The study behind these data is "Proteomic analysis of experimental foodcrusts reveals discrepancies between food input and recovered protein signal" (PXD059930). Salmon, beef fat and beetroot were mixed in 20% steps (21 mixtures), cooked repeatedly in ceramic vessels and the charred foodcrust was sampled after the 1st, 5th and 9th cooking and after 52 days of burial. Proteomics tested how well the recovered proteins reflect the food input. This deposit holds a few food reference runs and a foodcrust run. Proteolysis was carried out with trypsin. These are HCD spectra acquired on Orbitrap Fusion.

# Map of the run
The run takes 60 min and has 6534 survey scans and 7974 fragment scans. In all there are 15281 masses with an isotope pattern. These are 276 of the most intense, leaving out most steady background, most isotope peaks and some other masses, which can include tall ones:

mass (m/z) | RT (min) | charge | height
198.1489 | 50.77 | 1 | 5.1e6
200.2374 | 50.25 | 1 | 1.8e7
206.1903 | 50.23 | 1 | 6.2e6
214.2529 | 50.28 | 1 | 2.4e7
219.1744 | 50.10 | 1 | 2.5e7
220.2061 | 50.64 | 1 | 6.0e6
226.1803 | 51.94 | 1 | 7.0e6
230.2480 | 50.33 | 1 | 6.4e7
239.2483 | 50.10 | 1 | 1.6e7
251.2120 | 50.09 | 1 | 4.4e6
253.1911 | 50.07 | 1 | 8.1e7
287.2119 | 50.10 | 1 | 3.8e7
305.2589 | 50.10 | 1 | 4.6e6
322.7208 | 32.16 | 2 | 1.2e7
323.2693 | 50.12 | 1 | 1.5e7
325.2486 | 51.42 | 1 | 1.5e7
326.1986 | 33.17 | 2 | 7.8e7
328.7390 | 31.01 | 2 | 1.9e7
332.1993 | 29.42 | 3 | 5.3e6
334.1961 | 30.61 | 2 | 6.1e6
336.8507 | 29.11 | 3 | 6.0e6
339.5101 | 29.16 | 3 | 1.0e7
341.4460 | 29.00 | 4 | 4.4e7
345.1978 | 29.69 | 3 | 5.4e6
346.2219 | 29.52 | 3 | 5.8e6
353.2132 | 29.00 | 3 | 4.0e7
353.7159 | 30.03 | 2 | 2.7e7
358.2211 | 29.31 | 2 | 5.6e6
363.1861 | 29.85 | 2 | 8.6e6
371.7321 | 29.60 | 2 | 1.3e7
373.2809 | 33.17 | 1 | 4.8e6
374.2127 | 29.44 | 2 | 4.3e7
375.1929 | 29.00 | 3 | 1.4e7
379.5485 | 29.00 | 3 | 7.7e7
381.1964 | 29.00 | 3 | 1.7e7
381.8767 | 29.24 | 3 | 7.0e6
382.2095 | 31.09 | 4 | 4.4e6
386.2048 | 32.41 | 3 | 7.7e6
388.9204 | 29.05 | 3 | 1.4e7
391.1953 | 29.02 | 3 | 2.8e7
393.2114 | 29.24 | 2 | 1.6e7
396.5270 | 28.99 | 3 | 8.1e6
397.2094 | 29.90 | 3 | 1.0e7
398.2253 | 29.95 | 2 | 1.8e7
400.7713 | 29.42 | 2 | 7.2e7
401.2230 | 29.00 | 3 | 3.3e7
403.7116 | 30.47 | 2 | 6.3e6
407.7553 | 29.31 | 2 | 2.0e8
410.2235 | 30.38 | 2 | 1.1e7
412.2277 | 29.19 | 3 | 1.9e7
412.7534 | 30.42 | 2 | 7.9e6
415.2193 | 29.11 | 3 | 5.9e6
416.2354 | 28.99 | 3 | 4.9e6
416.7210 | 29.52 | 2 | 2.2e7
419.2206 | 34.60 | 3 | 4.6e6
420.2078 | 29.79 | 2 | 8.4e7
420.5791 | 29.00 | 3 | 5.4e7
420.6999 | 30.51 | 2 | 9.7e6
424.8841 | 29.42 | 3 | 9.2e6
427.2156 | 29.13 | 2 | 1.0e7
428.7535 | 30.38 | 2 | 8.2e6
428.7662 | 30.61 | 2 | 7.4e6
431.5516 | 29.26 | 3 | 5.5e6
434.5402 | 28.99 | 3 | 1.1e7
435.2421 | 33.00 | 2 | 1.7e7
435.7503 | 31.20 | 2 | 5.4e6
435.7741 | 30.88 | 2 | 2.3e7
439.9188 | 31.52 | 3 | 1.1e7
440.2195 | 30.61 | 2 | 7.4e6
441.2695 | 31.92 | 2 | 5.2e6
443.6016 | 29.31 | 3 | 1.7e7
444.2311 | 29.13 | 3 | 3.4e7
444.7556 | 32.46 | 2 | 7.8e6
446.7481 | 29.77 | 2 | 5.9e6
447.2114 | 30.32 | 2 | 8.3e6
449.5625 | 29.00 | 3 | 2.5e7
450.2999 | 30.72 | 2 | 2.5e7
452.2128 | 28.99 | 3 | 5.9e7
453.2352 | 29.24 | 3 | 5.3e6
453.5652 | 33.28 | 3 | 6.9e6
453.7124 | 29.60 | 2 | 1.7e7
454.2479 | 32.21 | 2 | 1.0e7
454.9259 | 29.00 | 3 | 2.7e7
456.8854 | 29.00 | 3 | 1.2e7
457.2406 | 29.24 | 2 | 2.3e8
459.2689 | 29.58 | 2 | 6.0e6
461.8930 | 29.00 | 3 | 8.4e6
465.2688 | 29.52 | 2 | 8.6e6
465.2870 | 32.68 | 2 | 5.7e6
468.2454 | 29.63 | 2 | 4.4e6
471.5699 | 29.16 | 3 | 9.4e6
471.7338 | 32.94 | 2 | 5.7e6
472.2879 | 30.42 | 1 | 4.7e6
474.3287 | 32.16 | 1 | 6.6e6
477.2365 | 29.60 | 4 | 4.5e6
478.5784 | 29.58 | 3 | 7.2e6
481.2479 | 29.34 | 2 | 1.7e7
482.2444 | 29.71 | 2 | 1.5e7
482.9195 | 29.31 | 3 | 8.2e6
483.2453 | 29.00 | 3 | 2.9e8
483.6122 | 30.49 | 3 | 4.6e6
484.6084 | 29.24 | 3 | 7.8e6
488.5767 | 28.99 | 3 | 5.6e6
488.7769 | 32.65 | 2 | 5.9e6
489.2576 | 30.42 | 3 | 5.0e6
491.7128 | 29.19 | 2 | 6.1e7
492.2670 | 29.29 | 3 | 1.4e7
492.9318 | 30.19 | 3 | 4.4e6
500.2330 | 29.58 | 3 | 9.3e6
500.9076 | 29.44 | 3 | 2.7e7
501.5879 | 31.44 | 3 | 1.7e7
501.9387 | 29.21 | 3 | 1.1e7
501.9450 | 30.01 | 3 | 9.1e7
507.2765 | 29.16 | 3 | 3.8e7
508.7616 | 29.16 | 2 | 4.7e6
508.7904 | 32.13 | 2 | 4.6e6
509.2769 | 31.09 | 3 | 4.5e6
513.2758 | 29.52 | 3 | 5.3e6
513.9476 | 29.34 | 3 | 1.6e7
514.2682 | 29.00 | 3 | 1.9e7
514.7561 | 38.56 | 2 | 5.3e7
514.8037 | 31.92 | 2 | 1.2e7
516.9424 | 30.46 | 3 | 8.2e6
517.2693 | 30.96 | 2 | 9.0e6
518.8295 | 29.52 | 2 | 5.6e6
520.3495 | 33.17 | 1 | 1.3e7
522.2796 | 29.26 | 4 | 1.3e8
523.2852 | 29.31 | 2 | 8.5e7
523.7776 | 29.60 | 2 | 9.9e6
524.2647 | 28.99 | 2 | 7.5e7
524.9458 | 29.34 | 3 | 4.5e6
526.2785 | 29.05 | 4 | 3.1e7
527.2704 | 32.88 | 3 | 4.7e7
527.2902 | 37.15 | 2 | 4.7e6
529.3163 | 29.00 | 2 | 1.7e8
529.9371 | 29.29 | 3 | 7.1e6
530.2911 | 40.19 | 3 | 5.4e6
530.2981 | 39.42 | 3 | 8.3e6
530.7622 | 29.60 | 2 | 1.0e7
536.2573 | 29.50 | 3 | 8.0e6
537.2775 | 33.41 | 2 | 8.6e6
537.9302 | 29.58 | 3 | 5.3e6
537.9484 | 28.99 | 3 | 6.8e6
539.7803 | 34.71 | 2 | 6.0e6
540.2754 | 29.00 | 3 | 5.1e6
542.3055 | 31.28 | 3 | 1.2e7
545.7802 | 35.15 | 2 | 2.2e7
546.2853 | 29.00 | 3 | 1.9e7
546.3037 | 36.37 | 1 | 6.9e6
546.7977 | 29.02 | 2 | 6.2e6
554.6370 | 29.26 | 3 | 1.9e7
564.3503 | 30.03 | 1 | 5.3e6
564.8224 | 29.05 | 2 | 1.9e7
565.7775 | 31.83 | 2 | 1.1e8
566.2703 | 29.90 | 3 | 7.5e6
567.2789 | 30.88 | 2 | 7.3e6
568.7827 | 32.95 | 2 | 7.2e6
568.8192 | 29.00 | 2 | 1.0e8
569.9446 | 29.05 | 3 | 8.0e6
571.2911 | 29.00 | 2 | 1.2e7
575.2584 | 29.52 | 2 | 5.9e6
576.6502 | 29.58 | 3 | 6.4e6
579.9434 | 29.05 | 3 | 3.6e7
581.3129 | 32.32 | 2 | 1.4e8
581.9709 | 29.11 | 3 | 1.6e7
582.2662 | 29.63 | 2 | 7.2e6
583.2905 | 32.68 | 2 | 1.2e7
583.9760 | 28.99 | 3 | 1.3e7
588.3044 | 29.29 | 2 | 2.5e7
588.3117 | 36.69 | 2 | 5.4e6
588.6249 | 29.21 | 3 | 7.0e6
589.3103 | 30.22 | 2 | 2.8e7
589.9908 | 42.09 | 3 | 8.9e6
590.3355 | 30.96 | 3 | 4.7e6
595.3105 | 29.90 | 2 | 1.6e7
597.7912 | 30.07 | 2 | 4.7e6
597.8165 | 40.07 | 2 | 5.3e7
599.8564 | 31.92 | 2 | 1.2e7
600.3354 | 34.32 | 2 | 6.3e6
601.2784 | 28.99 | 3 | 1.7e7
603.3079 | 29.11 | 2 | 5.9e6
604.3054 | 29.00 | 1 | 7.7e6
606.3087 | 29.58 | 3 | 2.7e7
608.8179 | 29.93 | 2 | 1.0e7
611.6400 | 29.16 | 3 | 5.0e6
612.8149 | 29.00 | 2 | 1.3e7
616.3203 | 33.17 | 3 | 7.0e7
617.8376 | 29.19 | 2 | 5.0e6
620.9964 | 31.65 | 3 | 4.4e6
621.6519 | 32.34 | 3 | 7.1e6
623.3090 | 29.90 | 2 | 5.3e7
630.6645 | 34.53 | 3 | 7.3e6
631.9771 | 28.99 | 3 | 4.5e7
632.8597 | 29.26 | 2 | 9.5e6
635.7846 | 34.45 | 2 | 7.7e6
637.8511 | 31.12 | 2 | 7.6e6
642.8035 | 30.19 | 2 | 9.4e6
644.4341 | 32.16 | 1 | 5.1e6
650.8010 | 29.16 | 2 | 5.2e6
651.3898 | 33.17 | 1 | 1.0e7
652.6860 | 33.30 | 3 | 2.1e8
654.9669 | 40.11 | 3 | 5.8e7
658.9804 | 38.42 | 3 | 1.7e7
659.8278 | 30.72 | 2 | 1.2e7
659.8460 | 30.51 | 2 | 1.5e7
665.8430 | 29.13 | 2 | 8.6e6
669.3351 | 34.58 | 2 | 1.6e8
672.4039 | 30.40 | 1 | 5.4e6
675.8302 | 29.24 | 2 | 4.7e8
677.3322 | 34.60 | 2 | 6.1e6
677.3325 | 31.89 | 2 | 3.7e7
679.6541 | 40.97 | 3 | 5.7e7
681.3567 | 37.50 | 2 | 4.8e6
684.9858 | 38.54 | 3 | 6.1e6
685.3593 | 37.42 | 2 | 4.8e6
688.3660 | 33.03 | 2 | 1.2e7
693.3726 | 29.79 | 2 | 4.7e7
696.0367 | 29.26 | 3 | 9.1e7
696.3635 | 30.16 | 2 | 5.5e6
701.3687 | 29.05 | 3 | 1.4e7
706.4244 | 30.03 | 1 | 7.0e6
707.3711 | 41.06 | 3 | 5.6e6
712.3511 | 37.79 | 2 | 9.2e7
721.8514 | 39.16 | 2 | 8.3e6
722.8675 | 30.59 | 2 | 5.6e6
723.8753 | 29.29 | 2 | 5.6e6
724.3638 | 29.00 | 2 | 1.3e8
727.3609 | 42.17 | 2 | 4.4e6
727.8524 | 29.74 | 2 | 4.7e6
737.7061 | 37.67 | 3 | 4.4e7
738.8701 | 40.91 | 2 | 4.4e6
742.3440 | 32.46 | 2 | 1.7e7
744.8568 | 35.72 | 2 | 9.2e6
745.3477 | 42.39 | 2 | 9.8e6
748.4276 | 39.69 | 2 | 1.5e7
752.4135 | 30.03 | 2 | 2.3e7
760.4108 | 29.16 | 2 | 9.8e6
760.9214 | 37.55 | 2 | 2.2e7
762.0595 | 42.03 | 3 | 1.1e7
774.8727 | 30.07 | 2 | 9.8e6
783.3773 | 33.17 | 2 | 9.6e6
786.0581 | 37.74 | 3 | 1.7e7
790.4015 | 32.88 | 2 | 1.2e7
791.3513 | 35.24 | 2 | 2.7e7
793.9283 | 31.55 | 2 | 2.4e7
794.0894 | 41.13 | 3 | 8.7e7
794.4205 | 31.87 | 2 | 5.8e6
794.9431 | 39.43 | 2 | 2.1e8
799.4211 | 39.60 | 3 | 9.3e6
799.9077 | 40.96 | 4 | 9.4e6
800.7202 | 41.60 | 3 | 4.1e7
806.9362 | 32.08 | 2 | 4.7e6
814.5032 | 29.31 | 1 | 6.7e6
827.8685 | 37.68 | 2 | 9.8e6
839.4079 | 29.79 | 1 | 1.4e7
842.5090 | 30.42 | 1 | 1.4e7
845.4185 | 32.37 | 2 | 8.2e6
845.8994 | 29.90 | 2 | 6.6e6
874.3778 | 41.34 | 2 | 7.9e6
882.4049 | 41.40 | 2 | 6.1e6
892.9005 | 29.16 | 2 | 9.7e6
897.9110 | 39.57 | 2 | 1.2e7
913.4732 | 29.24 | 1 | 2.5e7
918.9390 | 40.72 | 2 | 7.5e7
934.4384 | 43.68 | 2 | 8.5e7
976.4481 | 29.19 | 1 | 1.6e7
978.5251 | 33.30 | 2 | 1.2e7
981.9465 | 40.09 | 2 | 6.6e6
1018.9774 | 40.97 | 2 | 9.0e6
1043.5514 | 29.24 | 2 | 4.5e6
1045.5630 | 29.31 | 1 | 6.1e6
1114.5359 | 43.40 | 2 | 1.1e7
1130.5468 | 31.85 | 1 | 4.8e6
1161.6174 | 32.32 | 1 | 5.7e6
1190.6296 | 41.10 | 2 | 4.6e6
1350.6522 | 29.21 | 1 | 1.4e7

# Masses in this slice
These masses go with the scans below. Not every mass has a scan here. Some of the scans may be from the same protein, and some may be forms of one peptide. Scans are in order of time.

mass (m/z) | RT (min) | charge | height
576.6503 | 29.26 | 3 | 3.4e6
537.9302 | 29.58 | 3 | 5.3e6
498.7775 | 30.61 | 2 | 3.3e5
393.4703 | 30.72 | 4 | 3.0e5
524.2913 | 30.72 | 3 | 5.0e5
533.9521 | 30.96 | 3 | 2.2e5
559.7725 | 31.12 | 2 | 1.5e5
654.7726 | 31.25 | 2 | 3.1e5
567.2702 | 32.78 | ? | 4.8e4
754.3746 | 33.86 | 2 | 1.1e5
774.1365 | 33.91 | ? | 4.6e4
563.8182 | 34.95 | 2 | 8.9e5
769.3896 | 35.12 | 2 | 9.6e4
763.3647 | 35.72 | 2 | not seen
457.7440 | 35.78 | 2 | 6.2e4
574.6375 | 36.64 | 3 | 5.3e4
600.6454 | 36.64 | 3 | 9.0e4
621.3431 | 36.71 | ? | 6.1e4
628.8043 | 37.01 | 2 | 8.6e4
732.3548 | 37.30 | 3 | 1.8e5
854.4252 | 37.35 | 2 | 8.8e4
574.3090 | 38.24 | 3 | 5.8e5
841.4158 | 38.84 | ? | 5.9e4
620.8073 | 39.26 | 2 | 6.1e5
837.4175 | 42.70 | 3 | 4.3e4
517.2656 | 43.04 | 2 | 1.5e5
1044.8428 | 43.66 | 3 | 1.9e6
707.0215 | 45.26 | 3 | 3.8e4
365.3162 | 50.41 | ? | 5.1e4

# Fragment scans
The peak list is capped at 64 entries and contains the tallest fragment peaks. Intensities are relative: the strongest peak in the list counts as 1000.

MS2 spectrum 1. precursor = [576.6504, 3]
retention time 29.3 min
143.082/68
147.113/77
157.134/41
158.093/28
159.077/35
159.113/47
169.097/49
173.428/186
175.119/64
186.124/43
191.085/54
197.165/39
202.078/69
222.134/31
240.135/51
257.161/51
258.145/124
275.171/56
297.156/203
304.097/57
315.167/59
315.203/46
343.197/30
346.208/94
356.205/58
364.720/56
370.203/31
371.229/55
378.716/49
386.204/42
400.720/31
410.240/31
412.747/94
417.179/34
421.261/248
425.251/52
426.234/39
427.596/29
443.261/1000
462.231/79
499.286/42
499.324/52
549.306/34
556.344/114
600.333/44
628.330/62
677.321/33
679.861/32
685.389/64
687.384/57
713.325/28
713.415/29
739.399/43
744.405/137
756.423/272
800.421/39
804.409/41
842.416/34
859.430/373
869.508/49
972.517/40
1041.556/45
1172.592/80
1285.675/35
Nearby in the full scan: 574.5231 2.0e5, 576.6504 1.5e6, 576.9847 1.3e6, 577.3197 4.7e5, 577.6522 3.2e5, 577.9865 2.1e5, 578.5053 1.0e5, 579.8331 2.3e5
Peptide call: KLEKGEAIDGMIPAQK
Certainty: firm, 99%
Competing matches: none
From: creatine kinase (ckm2, B5DGP0, Salmo salar)
Fragment matches:
- y1, 147.113
- PA internal, 169.097
- KG internal, 186.124
- y4++, 222.134
- y2-H2O, 257.161
- y2-NH3, 258.145
- y2, 275.171
- PAQ internal, 297.156
- DGM internal, 304.097
- EKG internal, 315.167
- b6++, 343.197
- y3, 346.208
- b7-NH3++, 370.203
- b3, 371.229
- b7++, 378.716
- KGEA internal, 386.204
- IPAQ internal, 410.240
- IDGM internal, 417.179
- y4-H2O, 425.251
- y4-NH3, 426.234
- y4, 443.261
- b4, 499.324
- b5, 556.344
- b6, 685.389
- y6, 687.384
- b7-NH3, 739.399
- y7, 744.405
- b7, 756.423
- y15++, 800.421
- y8, 859.430
- b8, 869.508
- y9, 972.517
- b10, 1041.556
- b11, 1172.592
- b12, 1285.675

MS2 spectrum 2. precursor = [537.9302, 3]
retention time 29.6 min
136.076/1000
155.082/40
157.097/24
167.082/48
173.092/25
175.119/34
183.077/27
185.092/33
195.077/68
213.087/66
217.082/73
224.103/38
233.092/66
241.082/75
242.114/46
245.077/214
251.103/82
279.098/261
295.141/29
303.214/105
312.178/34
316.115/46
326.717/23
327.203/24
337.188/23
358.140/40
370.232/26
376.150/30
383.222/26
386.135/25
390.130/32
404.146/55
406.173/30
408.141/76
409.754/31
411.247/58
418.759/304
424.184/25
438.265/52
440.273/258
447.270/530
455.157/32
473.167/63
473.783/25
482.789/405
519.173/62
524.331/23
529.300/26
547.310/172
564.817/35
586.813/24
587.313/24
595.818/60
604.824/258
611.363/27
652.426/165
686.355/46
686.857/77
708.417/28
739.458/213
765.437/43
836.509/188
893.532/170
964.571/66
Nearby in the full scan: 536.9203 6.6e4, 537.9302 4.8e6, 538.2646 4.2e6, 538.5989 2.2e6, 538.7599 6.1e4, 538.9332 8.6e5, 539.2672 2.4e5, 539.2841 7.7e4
Peptide call: (pyro)-QEYDEAGPSIVHRK
Certainty: firm, 99%
Competing matches: none
From: Actin, alpha cardiac muscle 1 (ACTC1, Q3ZC07, Bos taurus) (or a close relative)
Fragment matches:
- imm(Y), 136.076
- GP internal, 155.082
- PS-CO internal, 157.097
- PS-H2O internal, 167.082
- PS internal, 185.092
- a2, 213.087
- DE-CO internal, 217.082
- GPS-H2O internal, 224.103
- b2, 241.082
- GPS internal, 242.114
- DE internal, 245.077
- YD-CO internal, 251.103
- YD internal, 279.098
- y2, 303.214
- DEA internal, 316.115
- y5++, 326.717
- y6++, 370.232
- a3, 376.150
- b3-H2O, 386.135
- EYD-H2O internal, 390.130
- b3, 404.146
- EYD internal, 408.141
- y7-H2O++, 409.754
- y7++, 418.759
- y8-H2O++, 438.265
- y3, 440.273
- y8++, 447.270
- y9-H2O++, 473.783
- y9++, 482.789
- b4, 519.173
- y10++, 547.310
- y11-H2O++, 595.818
- y11++, 604.824
- y5, 652.426
- y12++, 686.355
- y12++ isotope, 686.857
- y6, 739.458
- y7, 836.509
- y8, 893.532
- y9, 964.571

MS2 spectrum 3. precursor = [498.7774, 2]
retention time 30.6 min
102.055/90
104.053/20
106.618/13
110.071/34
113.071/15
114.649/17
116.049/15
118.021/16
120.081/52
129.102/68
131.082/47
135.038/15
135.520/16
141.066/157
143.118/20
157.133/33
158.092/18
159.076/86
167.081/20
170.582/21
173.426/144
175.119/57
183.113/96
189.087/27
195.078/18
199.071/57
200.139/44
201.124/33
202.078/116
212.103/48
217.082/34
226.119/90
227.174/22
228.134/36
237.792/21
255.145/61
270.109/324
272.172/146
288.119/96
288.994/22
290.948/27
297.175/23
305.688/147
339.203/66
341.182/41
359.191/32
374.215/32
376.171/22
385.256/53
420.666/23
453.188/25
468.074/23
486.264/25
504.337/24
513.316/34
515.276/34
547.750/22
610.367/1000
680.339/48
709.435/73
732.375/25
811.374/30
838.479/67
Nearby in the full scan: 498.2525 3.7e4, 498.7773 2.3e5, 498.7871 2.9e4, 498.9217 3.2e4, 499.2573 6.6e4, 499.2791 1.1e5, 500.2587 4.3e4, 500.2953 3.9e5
Peptide call: TVEGPGPLAR
Certainty: tentative, 45%
Competing matches: none
From: Proprotein convertase subtilisin/kexin type 5 (pcsk5a, A0ABM3CDP7, Salmo salar), if the peptide is right
Fragment matches:
- imm(E), 102.055
- y1-NH3, 158.092
- y1, 175.119
- b2-H2O, 183.113
- b2, 201.124
- GPG internal, 212.103
- y6-NH3++, 297.175
- y6++, 305.688
- GPLA internal, 339.203
- y5, 513.316
- y6, 610.367

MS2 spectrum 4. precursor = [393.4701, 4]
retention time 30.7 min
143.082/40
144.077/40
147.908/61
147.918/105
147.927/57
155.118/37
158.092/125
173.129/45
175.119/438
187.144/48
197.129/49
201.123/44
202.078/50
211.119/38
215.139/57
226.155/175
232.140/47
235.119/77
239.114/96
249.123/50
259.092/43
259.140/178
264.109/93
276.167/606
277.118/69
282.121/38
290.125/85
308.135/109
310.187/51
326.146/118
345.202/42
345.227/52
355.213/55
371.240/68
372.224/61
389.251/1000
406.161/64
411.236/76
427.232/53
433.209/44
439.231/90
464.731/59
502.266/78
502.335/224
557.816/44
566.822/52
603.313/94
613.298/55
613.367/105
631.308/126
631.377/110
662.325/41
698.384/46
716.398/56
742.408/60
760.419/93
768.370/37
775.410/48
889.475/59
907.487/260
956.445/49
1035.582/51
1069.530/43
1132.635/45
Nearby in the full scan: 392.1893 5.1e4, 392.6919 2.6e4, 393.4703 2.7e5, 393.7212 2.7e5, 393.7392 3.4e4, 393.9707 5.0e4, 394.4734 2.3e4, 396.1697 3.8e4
Peptide call: LSTHPKFEEILTR
Certainty: firm, 99%
Competing matches: none
From: creatine kinase (ckm2, B5DGP0, Salmo salar)
Fragment matches:
- y1-NH3, 158.092
- a2, 173.129
- y1, 175.119
- LT-CO internal, 187.144
- LT-H2O internal, 197.129
- b2, 201.123
- TH-CO internal, 211.119
- LT internal, 215.139
- PK internal, 226.155
- HP internal, 235.119
- TH internal, 239.114
- FE-CO internal, 249.123
- EE internal, 259.092
- y2-NH3, 259.140
- y2, 276.167
- FE internal, 277.118
- STH-H2O internal, 308.135
- STH internal, 326.146
- y3-H2O, 371.240
- y3-NH3, 372.224
- y3, 389.251
- FEE internal, 406.161
- a4, 411.236
- b4, 439.231
- PKFE internal, 502.266
- y4, 502.335
- y9-H2O++, 557.816
- y9++, 566.822
- y5-H2O, 613.367
- PKFEE internal, 631.308
- y5, 631.377
- y6-H2O, 742.408
- y6, 760.419
- y7-H2O, 889.475
- y7, 907.487
- y8, 1035.582
- b9, 1069.530
- y9, 1132.635

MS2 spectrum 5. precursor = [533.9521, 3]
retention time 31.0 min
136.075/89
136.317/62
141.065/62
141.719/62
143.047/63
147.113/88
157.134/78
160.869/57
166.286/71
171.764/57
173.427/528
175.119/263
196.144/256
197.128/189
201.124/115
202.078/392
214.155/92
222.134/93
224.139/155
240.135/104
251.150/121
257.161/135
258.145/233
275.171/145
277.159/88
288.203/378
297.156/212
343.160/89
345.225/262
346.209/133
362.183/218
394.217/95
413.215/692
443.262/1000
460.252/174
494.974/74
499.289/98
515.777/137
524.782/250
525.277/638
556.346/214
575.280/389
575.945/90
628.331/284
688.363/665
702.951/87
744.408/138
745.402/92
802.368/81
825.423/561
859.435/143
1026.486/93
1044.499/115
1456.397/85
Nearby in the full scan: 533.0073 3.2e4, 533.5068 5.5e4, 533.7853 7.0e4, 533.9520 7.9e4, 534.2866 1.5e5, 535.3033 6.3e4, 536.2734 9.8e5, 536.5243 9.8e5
Against scan 1, the neutral mass is about 128.09 Da lighter. The peaks in common include that scan's y1, y2, y3, y4, y4++, y7 and y8. Moved by the same mass: that scan's b7 to 628.331 (b6 here), b11 to 1044.499 (b10 here).
Peptide call: LEKGEAIDGMIPAQK
Certainty: firm, 99%
Competing matches: none
From: creatine kinase (ckm2, B5DGP0, Salmo salar)
Fragment matches:
- y1, 147.113
- y4++, 222.134
- y2-H2O, 257.161
- y2-NH3, 258.145
- y2, 275.171
- PAQ internal, 297.156
- y3, 346.209
- y4, 443.262
- y5, 556.346
- b6, 628.331
- y7, 744.408
- y8, 859.435
- b10-H2O, 1026.486
- b10, 1044.499

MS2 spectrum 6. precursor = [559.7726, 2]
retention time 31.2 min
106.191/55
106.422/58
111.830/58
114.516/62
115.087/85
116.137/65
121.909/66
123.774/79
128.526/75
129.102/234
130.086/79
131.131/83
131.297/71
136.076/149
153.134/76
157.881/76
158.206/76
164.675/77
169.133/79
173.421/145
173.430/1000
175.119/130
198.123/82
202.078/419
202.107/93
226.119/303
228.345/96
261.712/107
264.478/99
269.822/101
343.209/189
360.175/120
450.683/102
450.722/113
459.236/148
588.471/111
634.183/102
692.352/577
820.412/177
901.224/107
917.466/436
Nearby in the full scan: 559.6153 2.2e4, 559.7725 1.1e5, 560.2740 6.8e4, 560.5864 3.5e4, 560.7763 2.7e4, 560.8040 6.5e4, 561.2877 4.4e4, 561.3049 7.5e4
Peptide call: SNPQWYPAR
Certainty: good, 95%
Competing matches: none
From: very-long-chain enoyl-CoA reductase (LOC123743417, A0ABM3EYA8, Salmo salar)
Fragment matches:
- imm(Y), 136.076
- y1, 175.119
- y3, 343.209
- y7-NH3++, 450.722
- y7++, 459.236
- y5, 692.352
- y6, 820.412
- y7, 917.466

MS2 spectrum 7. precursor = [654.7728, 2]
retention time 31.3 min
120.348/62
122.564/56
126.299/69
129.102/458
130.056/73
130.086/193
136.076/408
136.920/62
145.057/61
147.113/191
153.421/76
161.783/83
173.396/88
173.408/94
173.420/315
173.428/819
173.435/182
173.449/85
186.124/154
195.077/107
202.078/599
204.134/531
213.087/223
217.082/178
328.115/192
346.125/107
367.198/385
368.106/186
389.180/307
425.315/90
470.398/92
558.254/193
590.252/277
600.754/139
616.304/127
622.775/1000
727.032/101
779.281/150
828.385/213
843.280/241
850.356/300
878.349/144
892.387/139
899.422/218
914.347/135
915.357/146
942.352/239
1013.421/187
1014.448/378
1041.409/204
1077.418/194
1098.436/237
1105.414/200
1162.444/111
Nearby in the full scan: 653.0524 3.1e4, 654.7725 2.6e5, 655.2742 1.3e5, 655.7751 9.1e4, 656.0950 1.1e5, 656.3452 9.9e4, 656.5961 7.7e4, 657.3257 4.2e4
Peptide call: unassigned

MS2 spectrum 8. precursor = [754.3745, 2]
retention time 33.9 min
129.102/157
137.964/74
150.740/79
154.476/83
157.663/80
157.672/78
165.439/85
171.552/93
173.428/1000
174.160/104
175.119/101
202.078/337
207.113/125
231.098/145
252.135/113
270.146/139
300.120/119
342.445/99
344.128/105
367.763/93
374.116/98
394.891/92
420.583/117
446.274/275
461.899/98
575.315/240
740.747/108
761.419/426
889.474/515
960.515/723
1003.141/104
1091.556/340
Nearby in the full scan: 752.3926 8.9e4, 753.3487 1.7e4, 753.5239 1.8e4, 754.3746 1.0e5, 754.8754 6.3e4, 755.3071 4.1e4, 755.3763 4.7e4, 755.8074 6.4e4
Peptide call: VSTEMAQSVEGLTR
Certainty: firm, 99%
Competing matches: none
From: Uncharacterized protein CG45076 (LOC106567286, A0A1S3LLP0, Salmo salar)
Fragment matches:
- y1, 175.119
- TE internal, 231.098
- b3-H2O, 270.146
- y4, 446.274
- y5, 575.315
- y7, 761.419
- y8, 889.474
- y9, 960.515
- y10, 1091.556

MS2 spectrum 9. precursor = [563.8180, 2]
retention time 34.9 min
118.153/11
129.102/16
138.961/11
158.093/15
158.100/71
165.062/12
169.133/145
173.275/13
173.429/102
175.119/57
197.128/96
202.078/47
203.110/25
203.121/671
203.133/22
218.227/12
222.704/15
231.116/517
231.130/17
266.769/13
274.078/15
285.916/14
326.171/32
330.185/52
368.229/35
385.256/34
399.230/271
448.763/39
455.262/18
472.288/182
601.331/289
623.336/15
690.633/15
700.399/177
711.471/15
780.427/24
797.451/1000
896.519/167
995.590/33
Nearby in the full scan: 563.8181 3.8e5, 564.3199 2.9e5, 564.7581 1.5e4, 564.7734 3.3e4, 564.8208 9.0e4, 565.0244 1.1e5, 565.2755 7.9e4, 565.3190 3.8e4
Peptide call: MVVPVESPIR
Certainty: firm, 99%
Competing matches: none
From: Cytochrome c oxidase subunit 2 (mt-co2, Q37677, Salmo salar)
Fragment matches:
- y1-NH3, 158.093
- VP-CO internal, 169.133
- y1, 175.119
- VP internal, 197.128
- a2, 203.121
- b2, 231.116
- PVE internal, 326.171
- b3, 330.185
- y3-NH3, 368.229
- y3, 385.256
- y7++, 399.230
- y8++, 448.763
- y4-NH3, 455.262
- y4, 472.288
- y5, 601.331
- PVESPI internal, 623.336
- y6, 700.399
- y7-NH3, 780.427
- y7, 797.451
- y8, 896.519
- y9, 995.590

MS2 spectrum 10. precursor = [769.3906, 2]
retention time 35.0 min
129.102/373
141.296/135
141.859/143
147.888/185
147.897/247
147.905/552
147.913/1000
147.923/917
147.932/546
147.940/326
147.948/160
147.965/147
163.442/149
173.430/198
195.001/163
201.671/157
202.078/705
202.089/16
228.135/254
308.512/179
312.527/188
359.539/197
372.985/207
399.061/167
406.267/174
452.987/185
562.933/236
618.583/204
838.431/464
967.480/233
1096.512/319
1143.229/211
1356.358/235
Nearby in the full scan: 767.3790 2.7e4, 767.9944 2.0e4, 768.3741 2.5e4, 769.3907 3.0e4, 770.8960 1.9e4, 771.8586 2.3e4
Peptide call: LNTLEESYELAQK
Certainty: good, 85%
Competing matches: none
From: Uncharacterized protein CG45076 (LOC106567286, A0A1S3LLP0, Salmo salar)
Fragment matches:
- y1-H2O, 129.102
- b2, 228.135
- y7, 838.431
- y8, 967.480
- y9, 1096.512

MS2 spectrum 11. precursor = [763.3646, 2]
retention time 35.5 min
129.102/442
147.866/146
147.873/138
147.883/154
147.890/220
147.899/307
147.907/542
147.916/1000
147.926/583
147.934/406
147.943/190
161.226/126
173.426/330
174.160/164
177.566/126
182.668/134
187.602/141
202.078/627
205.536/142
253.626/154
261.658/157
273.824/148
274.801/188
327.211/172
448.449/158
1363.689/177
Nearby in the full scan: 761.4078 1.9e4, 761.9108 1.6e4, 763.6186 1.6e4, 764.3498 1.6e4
Peptide call: unidentified

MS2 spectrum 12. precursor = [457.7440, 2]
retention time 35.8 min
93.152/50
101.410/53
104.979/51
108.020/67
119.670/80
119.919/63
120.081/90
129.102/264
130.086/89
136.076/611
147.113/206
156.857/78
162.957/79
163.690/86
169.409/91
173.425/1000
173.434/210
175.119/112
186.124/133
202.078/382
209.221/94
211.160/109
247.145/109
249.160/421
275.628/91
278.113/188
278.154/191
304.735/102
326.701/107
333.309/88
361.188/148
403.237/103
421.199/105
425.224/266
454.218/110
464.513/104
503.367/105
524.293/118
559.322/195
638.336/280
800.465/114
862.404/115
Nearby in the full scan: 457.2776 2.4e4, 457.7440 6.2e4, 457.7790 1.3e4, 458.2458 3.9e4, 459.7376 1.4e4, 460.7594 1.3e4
Peptide call: LYNVFMK
Certainty: good, 90%
Competing matches: none
From: Succinate--CoA ligase [ADP-forming] subunit beta, mitochondrial (LOC106582245, A0A1S3NYZ3, Salmo salar)
Fragment matches:
- imm(F), 120.081
- y1-H2O, 129.102
- y1-NH3, 130.086
- imm(Y), 136.076
- y1, 147.113
- a2, 249.160
- y2, 278.154
- NVF internal, 361.188
- y3, 425.224
- y4, 524.293
- y5, 638.336

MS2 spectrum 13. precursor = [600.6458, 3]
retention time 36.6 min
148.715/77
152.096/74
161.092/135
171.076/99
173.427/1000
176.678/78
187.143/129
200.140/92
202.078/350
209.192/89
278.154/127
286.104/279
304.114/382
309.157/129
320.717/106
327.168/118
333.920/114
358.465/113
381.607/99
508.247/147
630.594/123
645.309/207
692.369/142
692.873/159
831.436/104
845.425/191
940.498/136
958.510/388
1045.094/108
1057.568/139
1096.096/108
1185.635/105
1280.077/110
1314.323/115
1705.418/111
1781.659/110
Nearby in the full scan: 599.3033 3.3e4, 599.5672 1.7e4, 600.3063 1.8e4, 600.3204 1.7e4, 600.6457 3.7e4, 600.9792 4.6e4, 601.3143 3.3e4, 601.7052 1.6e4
Peptide call: TSDLPTQVLSLHTEMK
Certainty: firm, 99%
Competing matches: none
From: Uncharacterized protein CG45076 (LOC106567286, A0A1S3LLP0, Salmo salar)
Fragment matches:
- a2, 161.092
- b2-H2O, 171.076
- y2, 278.154
- b3-H2O, 286.104
- b3, 304.114
- PTQ-H2O internal, 309.157
- PTQ internal, 327.168
- y4, 508.247
- y5, 645.309
- y12++, 692.369
- y12++ isotope, 692.873
- y7, 845.425
- y8-H2O, 940.498
- y8, 958.510
- y9, 1057.568
- y10, 1185.635

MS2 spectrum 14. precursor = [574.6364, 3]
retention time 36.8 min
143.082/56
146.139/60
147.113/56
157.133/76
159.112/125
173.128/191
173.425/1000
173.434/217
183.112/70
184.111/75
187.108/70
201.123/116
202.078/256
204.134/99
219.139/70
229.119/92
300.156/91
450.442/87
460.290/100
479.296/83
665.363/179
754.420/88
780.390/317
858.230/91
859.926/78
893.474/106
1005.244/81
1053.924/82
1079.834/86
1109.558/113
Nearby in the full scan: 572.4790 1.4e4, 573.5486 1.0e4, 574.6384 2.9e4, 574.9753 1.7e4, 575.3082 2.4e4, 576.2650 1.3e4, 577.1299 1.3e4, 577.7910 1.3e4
Peptide call: LSVEALDTLDGEFKGK
Certainty: firm, 99%
Competing matches: none
From: creatine kinase (ckm2, B5DGP0, Salmo salar) (or a close relative)
Fragment matches:
- y1, 147.113
- a2, 173.128
- b2-H2O, 183.112
- y2-NH3, 187.108
- b2, 201.123
- y2, 204.134
- VEA internal, 300.156
- y4, 479.296
- y6, 665.363
- y7, 780.390
- y8, 893.474
- y10, 1109.558

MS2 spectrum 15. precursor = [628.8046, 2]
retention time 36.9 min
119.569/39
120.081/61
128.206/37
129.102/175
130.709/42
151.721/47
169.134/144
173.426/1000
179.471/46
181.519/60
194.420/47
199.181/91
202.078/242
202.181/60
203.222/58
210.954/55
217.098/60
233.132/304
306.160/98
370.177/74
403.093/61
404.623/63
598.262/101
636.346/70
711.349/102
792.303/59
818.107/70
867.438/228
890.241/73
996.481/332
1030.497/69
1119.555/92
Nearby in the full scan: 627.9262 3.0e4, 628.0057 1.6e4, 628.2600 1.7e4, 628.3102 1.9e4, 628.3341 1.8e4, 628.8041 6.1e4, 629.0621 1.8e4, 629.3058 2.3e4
Peptide call: M(ox)IEGVIYEMR
Certainty: firm, 99%
Competing matches: none
From: Myosin-binding protein C, cardiac-type (MYBPC3, Q0VD56, Bos taurus)
Fragment matches:
- a2, 233.132
- y2, 306.160
- y4, 598.262
- y5, 711.349
- y7, 867.438
- y8, 996.481

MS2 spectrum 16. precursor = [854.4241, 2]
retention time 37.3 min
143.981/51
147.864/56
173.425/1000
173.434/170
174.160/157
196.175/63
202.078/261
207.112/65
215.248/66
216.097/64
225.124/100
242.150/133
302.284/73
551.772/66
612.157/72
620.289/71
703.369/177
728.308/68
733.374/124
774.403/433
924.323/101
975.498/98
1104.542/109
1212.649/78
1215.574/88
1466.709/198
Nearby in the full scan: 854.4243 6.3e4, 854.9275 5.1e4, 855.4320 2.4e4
Peptide call: LQSFQEEILETNEK
Certainty: good, 90%
Competing matches: none
From: Uncharacterized protein CG45076 (LOC106567286, A0A1S3LLP0, Salmo salar)
Fragment matches:
- b2-NH3, 225.124
- b2, 242.150
- y5, 620.289
- y6, 733.374
- y9, 1104.542
- y10-NH3, 1215.574
- y12, 1466.709

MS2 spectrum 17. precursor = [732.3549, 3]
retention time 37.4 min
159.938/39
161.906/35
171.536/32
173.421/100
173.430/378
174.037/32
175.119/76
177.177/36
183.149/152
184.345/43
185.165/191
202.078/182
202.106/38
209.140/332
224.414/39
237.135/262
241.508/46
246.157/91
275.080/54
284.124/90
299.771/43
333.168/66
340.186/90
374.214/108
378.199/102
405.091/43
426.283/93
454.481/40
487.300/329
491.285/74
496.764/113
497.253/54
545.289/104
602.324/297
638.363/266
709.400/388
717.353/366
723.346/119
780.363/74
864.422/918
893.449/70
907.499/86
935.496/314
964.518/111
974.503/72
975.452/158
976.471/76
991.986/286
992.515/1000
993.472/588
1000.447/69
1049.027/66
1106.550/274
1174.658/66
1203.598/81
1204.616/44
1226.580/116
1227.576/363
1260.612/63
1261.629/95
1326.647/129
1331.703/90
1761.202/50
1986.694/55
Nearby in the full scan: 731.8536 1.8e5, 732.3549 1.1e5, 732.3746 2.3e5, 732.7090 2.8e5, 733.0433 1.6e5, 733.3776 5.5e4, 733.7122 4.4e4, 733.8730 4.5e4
Peptide call: no reliable match
Part of the spectrum fits: VIGRPDAPEGPLEFDDIQAR (3+, m/z 732.38): y1 175.119, y2 246.157, y3 374.214, b4 426.283, y4 487.300, y5 602.324, b6 638.363, b7 709.400, y6 717.353, y7 864.422, b9 935.496, b10 992.515, y9 1106.550, y10 1203.598, b13 1331.703

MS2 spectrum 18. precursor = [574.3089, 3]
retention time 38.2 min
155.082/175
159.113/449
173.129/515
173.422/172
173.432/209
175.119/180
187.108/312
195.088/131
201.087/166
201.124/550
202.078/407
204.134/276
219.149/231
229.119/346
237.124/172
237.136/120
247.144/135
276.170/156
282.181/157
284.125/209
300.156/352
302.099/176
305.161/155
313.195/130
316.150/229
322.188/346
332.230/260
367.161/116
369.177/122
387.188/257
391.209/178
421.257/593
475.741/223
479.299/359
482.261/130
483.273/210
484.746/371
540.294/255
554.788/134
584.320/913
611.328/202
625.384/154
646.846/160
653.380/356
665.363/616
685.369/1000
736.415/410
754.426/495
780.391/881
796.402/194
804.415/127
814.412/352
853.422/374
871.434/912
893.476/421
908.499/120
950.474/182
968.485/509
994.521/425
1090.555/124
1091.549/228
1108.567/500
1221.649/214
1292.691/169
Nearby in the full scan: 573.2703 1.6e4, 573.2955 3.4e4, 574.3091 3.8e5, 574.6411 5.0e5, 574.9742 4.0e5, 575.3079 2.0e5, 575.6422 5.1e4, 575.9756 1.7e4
Peptide call: LSVEALNTLDGEFKGK
Certainty: firm, 99%
Competing matches: none
From: creatine kinase (ckm2, B5DGP0, Salmo salar)
Fragment matches:
- a2, 173.129
- y2-NH3, 187.108
- b2, 201.124
- y2, 204.134
- b3-H2O, 282.181
- VEA internal, 300.156
- DGE internal, 302.099
- SVE internal, 316.150
- y3, 332.230
- SVEA internal, 387.188
- y4, 479.299
- b5-H2O, 482.261
- y10++, 554.788
- y11++, 611.328
- y12++, 646.846
- y6, 665.363
- y7, 780.391
- y15++, 804.415
- y8, 893.476
- y9, 994.521
- y10-H2O, 1090.555
- y10, 1108.567
- y11, 1221.649
- y12, 1292.691
Probably mixed in: FVVHGLTPGETYVFR (3+, m/z 574.64): y1 175.119, b2 247.144, y2 322.188, y3 421.257, b4 483.273, b5 540.294, y4 584.320, b6 653.380, y5 685.369, b7 754.426, y6 814.412, y7 871.434, b9 908.499, y8 968.485

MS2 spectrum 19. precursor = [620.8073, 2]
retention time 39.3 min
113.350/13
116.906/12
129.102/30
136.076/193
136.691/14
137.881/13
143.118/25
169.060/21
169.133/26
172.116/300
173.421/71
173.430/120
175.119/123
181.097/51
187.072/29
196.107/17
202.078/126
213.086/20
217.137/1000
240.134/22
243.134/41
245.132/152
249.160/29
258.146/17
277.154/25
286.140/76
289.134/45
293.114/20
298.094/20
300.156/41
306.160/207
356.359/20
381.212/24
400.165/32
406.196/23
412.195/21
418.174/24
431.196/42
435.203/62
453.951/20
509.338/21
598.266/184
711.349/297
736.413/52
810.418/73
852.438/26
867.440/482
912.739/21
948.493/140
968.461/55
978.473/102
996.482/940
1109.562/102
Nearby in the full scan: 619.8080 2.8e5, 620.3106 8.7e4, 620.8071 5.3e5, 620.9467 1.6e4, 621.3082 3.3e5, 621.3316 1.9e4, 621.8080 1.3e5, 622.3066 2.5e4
Compared with scan 15, this peptide measures about 15.99 Da lighter. Shared peaks include scan 15's y2, y4, y5, y7 and y8.
Peptide call: MIEGVIYEMR
Certainty: firm, 99%
Competing matches: none
From: Myosin-binding protein C, cardiac-type (MYBPC3, Q0VD56, Bos taurus)
Fragment matches:
- imm(Y), 136.076
- EG-H2O internal, 169.060
- y1, 175.119
- EG internal, 187.072
- a2, 217.137
- IE internal, 243.134
- b2, 245.132
- IY-CO internal, 249.160
- IY internal, 277.154
- EGV internal, 286.140
- y2-NH3, 289.134
- YE internal, 293.114
- IEG internal, 300.156
- y2, 306.160
- IYE internal, 406.196
- y3-NH3, 418.174
- b4, 431.196
- y3, 435.203
- y4, 598.266
- y5, 711.349
- y6, 810.418
- y7, 867.440
- y8-H2O, 978.473
- y8, 996.482
- y9, 1109.562

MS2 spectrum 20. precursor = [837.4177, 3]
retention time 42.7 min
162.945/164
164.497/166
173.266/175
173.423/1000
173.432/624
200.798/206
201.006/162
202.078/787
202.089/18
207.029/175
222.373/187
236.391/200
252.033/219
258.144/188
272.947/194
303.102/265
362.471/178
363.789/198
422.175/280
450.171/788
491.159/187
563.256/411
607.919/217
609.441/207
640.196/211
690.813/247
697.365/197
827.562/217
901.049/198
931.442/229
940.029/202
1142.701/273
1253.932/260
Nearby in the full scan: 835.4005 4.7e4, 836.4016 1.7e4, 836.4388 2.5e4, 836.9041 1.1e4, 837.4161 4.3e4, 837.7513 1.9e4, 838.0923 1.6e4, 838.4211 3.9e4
Peptide call: no reliable match

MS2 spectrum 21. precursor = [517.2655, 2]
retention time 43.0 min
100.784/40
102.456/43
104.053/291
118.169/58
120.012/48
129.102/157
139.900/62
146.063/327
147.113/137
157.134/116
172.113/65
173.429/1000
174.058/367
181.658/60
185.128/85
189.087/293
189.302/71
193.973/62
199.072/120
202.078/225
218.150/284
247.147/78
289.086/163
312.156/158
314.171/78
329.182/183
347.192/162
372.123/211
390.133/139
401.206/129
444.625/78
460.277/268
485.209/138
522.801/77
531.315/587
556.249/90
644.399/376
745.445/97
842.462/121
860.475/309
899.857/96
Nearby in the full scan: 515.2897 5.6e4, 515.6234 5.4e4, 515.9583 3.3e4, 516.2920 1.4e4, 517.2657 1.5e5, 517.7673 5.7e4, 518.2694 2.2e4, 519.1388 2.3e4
Peptide call: (ac)-MDTLALEAK
Certainty: firm, 99%
Competing matches: none
From: very-long-chain enoyl-CoA reductase (LOC123743417, A0ABM3EYA8, Salmo salar)
Fragment matches:
- imm(M), 104.053
- y1-H2O, 129.102
- a1, 146.063
- y1, 147.113
- LA-CO internal, 157.134
- b1, 174.058
- LA internal, 185.128
- y2, 218.150
- b2, 289.086
- ALE internal, 314.171
- y3-H2O, 329.182
- y3, 347.192
- b3-H2O, 372.123
- b3, 390.133
- DTLA internal, 401.206
- y4, 460.277
- b4-H2O, 485.209
- y5, 531.315
- b5-H2O, 556.249
- y6, 644.399
- y7, 745.445
- y8-H2O, 842.462
- y8, 860.475

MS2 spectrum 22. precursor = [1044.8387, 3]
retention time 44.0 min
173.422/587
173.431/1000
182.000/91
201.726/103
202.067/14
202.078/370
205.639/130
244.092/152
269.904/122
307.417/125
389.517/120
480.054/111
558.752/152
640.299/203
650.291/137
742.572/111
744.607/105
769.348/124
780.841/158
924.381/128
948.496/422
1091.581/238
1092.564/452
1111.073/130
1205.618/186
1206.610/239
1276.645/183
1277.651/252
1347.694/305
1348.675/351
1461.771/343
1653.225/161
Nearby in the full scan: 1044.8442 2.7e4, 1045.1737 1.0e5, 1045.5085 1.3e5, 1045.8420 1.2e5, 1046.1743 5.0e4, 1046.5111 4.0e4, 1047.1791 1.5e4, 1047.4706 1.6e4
Peptide call: unassigned

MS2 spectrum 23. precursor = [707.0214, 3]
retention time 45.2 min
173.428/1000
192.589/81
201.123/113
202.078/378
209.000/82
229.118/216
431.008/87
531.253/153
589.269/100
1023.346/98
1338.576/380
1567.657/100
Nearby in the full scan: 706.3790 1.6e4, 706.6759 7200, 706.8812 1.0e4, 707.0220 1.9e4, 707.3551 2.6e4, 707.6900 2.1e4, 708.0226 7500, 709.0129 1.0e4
Peptide call: VELTPLKPWDDFFPGSDR
Certainty: tentative, 60%
Competing matches: none
From: PRA1 family protein (arl6ip5a, A0A1S3LCK4, Salmo salar), if the peptide is right
Fragment matches:
- a2, 201.123
- b2, 229.118
- y5, 531.253
- y11, 1338.576

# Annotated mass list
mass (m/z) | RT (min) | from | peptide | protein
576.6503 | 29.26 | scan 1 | KLEKGEAIDGMIPAQK | ckm2
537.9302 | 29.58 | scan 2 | (pyro)-QEYDEAGPSIVHRK | ACTC1 (or a close relative)
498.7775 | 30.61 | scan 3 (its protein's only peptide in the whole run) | TVEGPGPLAR (only a guess) | pcsk5a, if the peptide is right (rests on one peptide)
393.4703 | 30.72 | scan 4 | LSTHPKFEEILTR | ckm2
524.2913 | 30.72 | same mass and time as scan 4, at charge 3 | LSTHPKFEEILTR | ckm2
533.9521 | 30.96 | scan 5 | LEKGEAIDGMIPAQK | ckm2
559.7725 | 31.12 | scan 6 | SNPQWYPAR | very-long-chain enoyl-CoA reductase (A0ABM3EYA8)
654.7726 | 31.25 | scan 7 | unknown | -
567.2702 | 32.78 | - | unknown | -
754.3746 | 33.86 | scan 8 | VSTEMAQSVEGLTR | Uncharacterized protein CG45076 (A0A1S3LLP0)
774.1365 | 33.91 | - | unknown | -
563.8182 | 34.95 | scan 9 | MVVPVESPIR | mt-co2
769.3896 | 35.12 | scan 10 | LNTLEESYELAQK | Uncharacterized protein CG45076 (A0A1S3LLP0)
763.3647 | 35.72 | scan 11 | unknown | -
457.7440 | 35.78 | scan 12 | LYNVFMK | Succinate--CoA ligase [ADP-forming] subunit beta, mitochondrial (A0A1S3NYZ3)
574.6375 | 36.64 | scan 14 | LSVEALDTLDGEFKGK | ckm2 (or a close relative)
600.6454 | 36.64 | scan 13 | TSDLPTQVLSLHTEMK | Uncharacterized protein CG45076 (A0A1S3LLP0)
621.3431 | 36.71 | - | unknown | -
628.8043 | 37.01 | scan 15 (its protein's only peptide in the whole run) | M(ox)IEGVIYEMR | MYBPC3 (rests on one peptide)
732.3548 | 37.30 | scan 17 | unknown | -
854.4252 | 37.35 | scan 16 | LQSFQEEILETNEK | Uncharacterized protein CG45076 (A0A1S3LLP0)
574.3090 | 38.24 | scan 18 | LSVEALNTLDGEFKGK | ckm2
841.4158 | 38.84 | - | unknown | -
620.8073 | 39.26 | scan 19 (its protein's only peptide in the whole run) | MIEGVIYEMR | MYBPC3 (rests on one peptide)
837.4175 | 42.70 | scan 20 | unknown | -
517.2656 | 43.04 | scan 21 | (ac)-MDTLALEAK | very-long-chain enoyl-CoA reductase (A0ABM3EYA8)
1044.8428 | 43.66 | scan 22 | unknown | -
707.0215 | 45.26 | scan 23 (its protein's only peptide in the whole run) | VELTPLKPWDDFFPGSDR (uncertain) | arl6ip5a, if the peptide is right (rests on one peptide)
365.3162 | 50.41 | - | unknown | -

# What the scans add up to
- Scans 1, 4, 5, 14 and 18: 5 peptides of creatine kinase (ckm2, B5DGP0, Salmo salar). These scans cover residues 157-172, 302-314 and 366-381 of its 381 residues. 1 of the peptides could also come from a close relative.
- Scans 6 and 21: 2 peptides of very-long-chain enoyl-CoA reductase (LOC123743417, A0ABM3EYA8, Salmo salar). These scans cover residues 1-9 and 71-79 of its 340 residues.
- Scans 8, 10, 13 and 16: 4 peptides of Uncharacterized protein CG45076 (LOC106567286, A0A1S3LLP0, Salmo salar). These scans cover residues 80-93, 104-116, 130-145 and 188-201 of its 460 residues.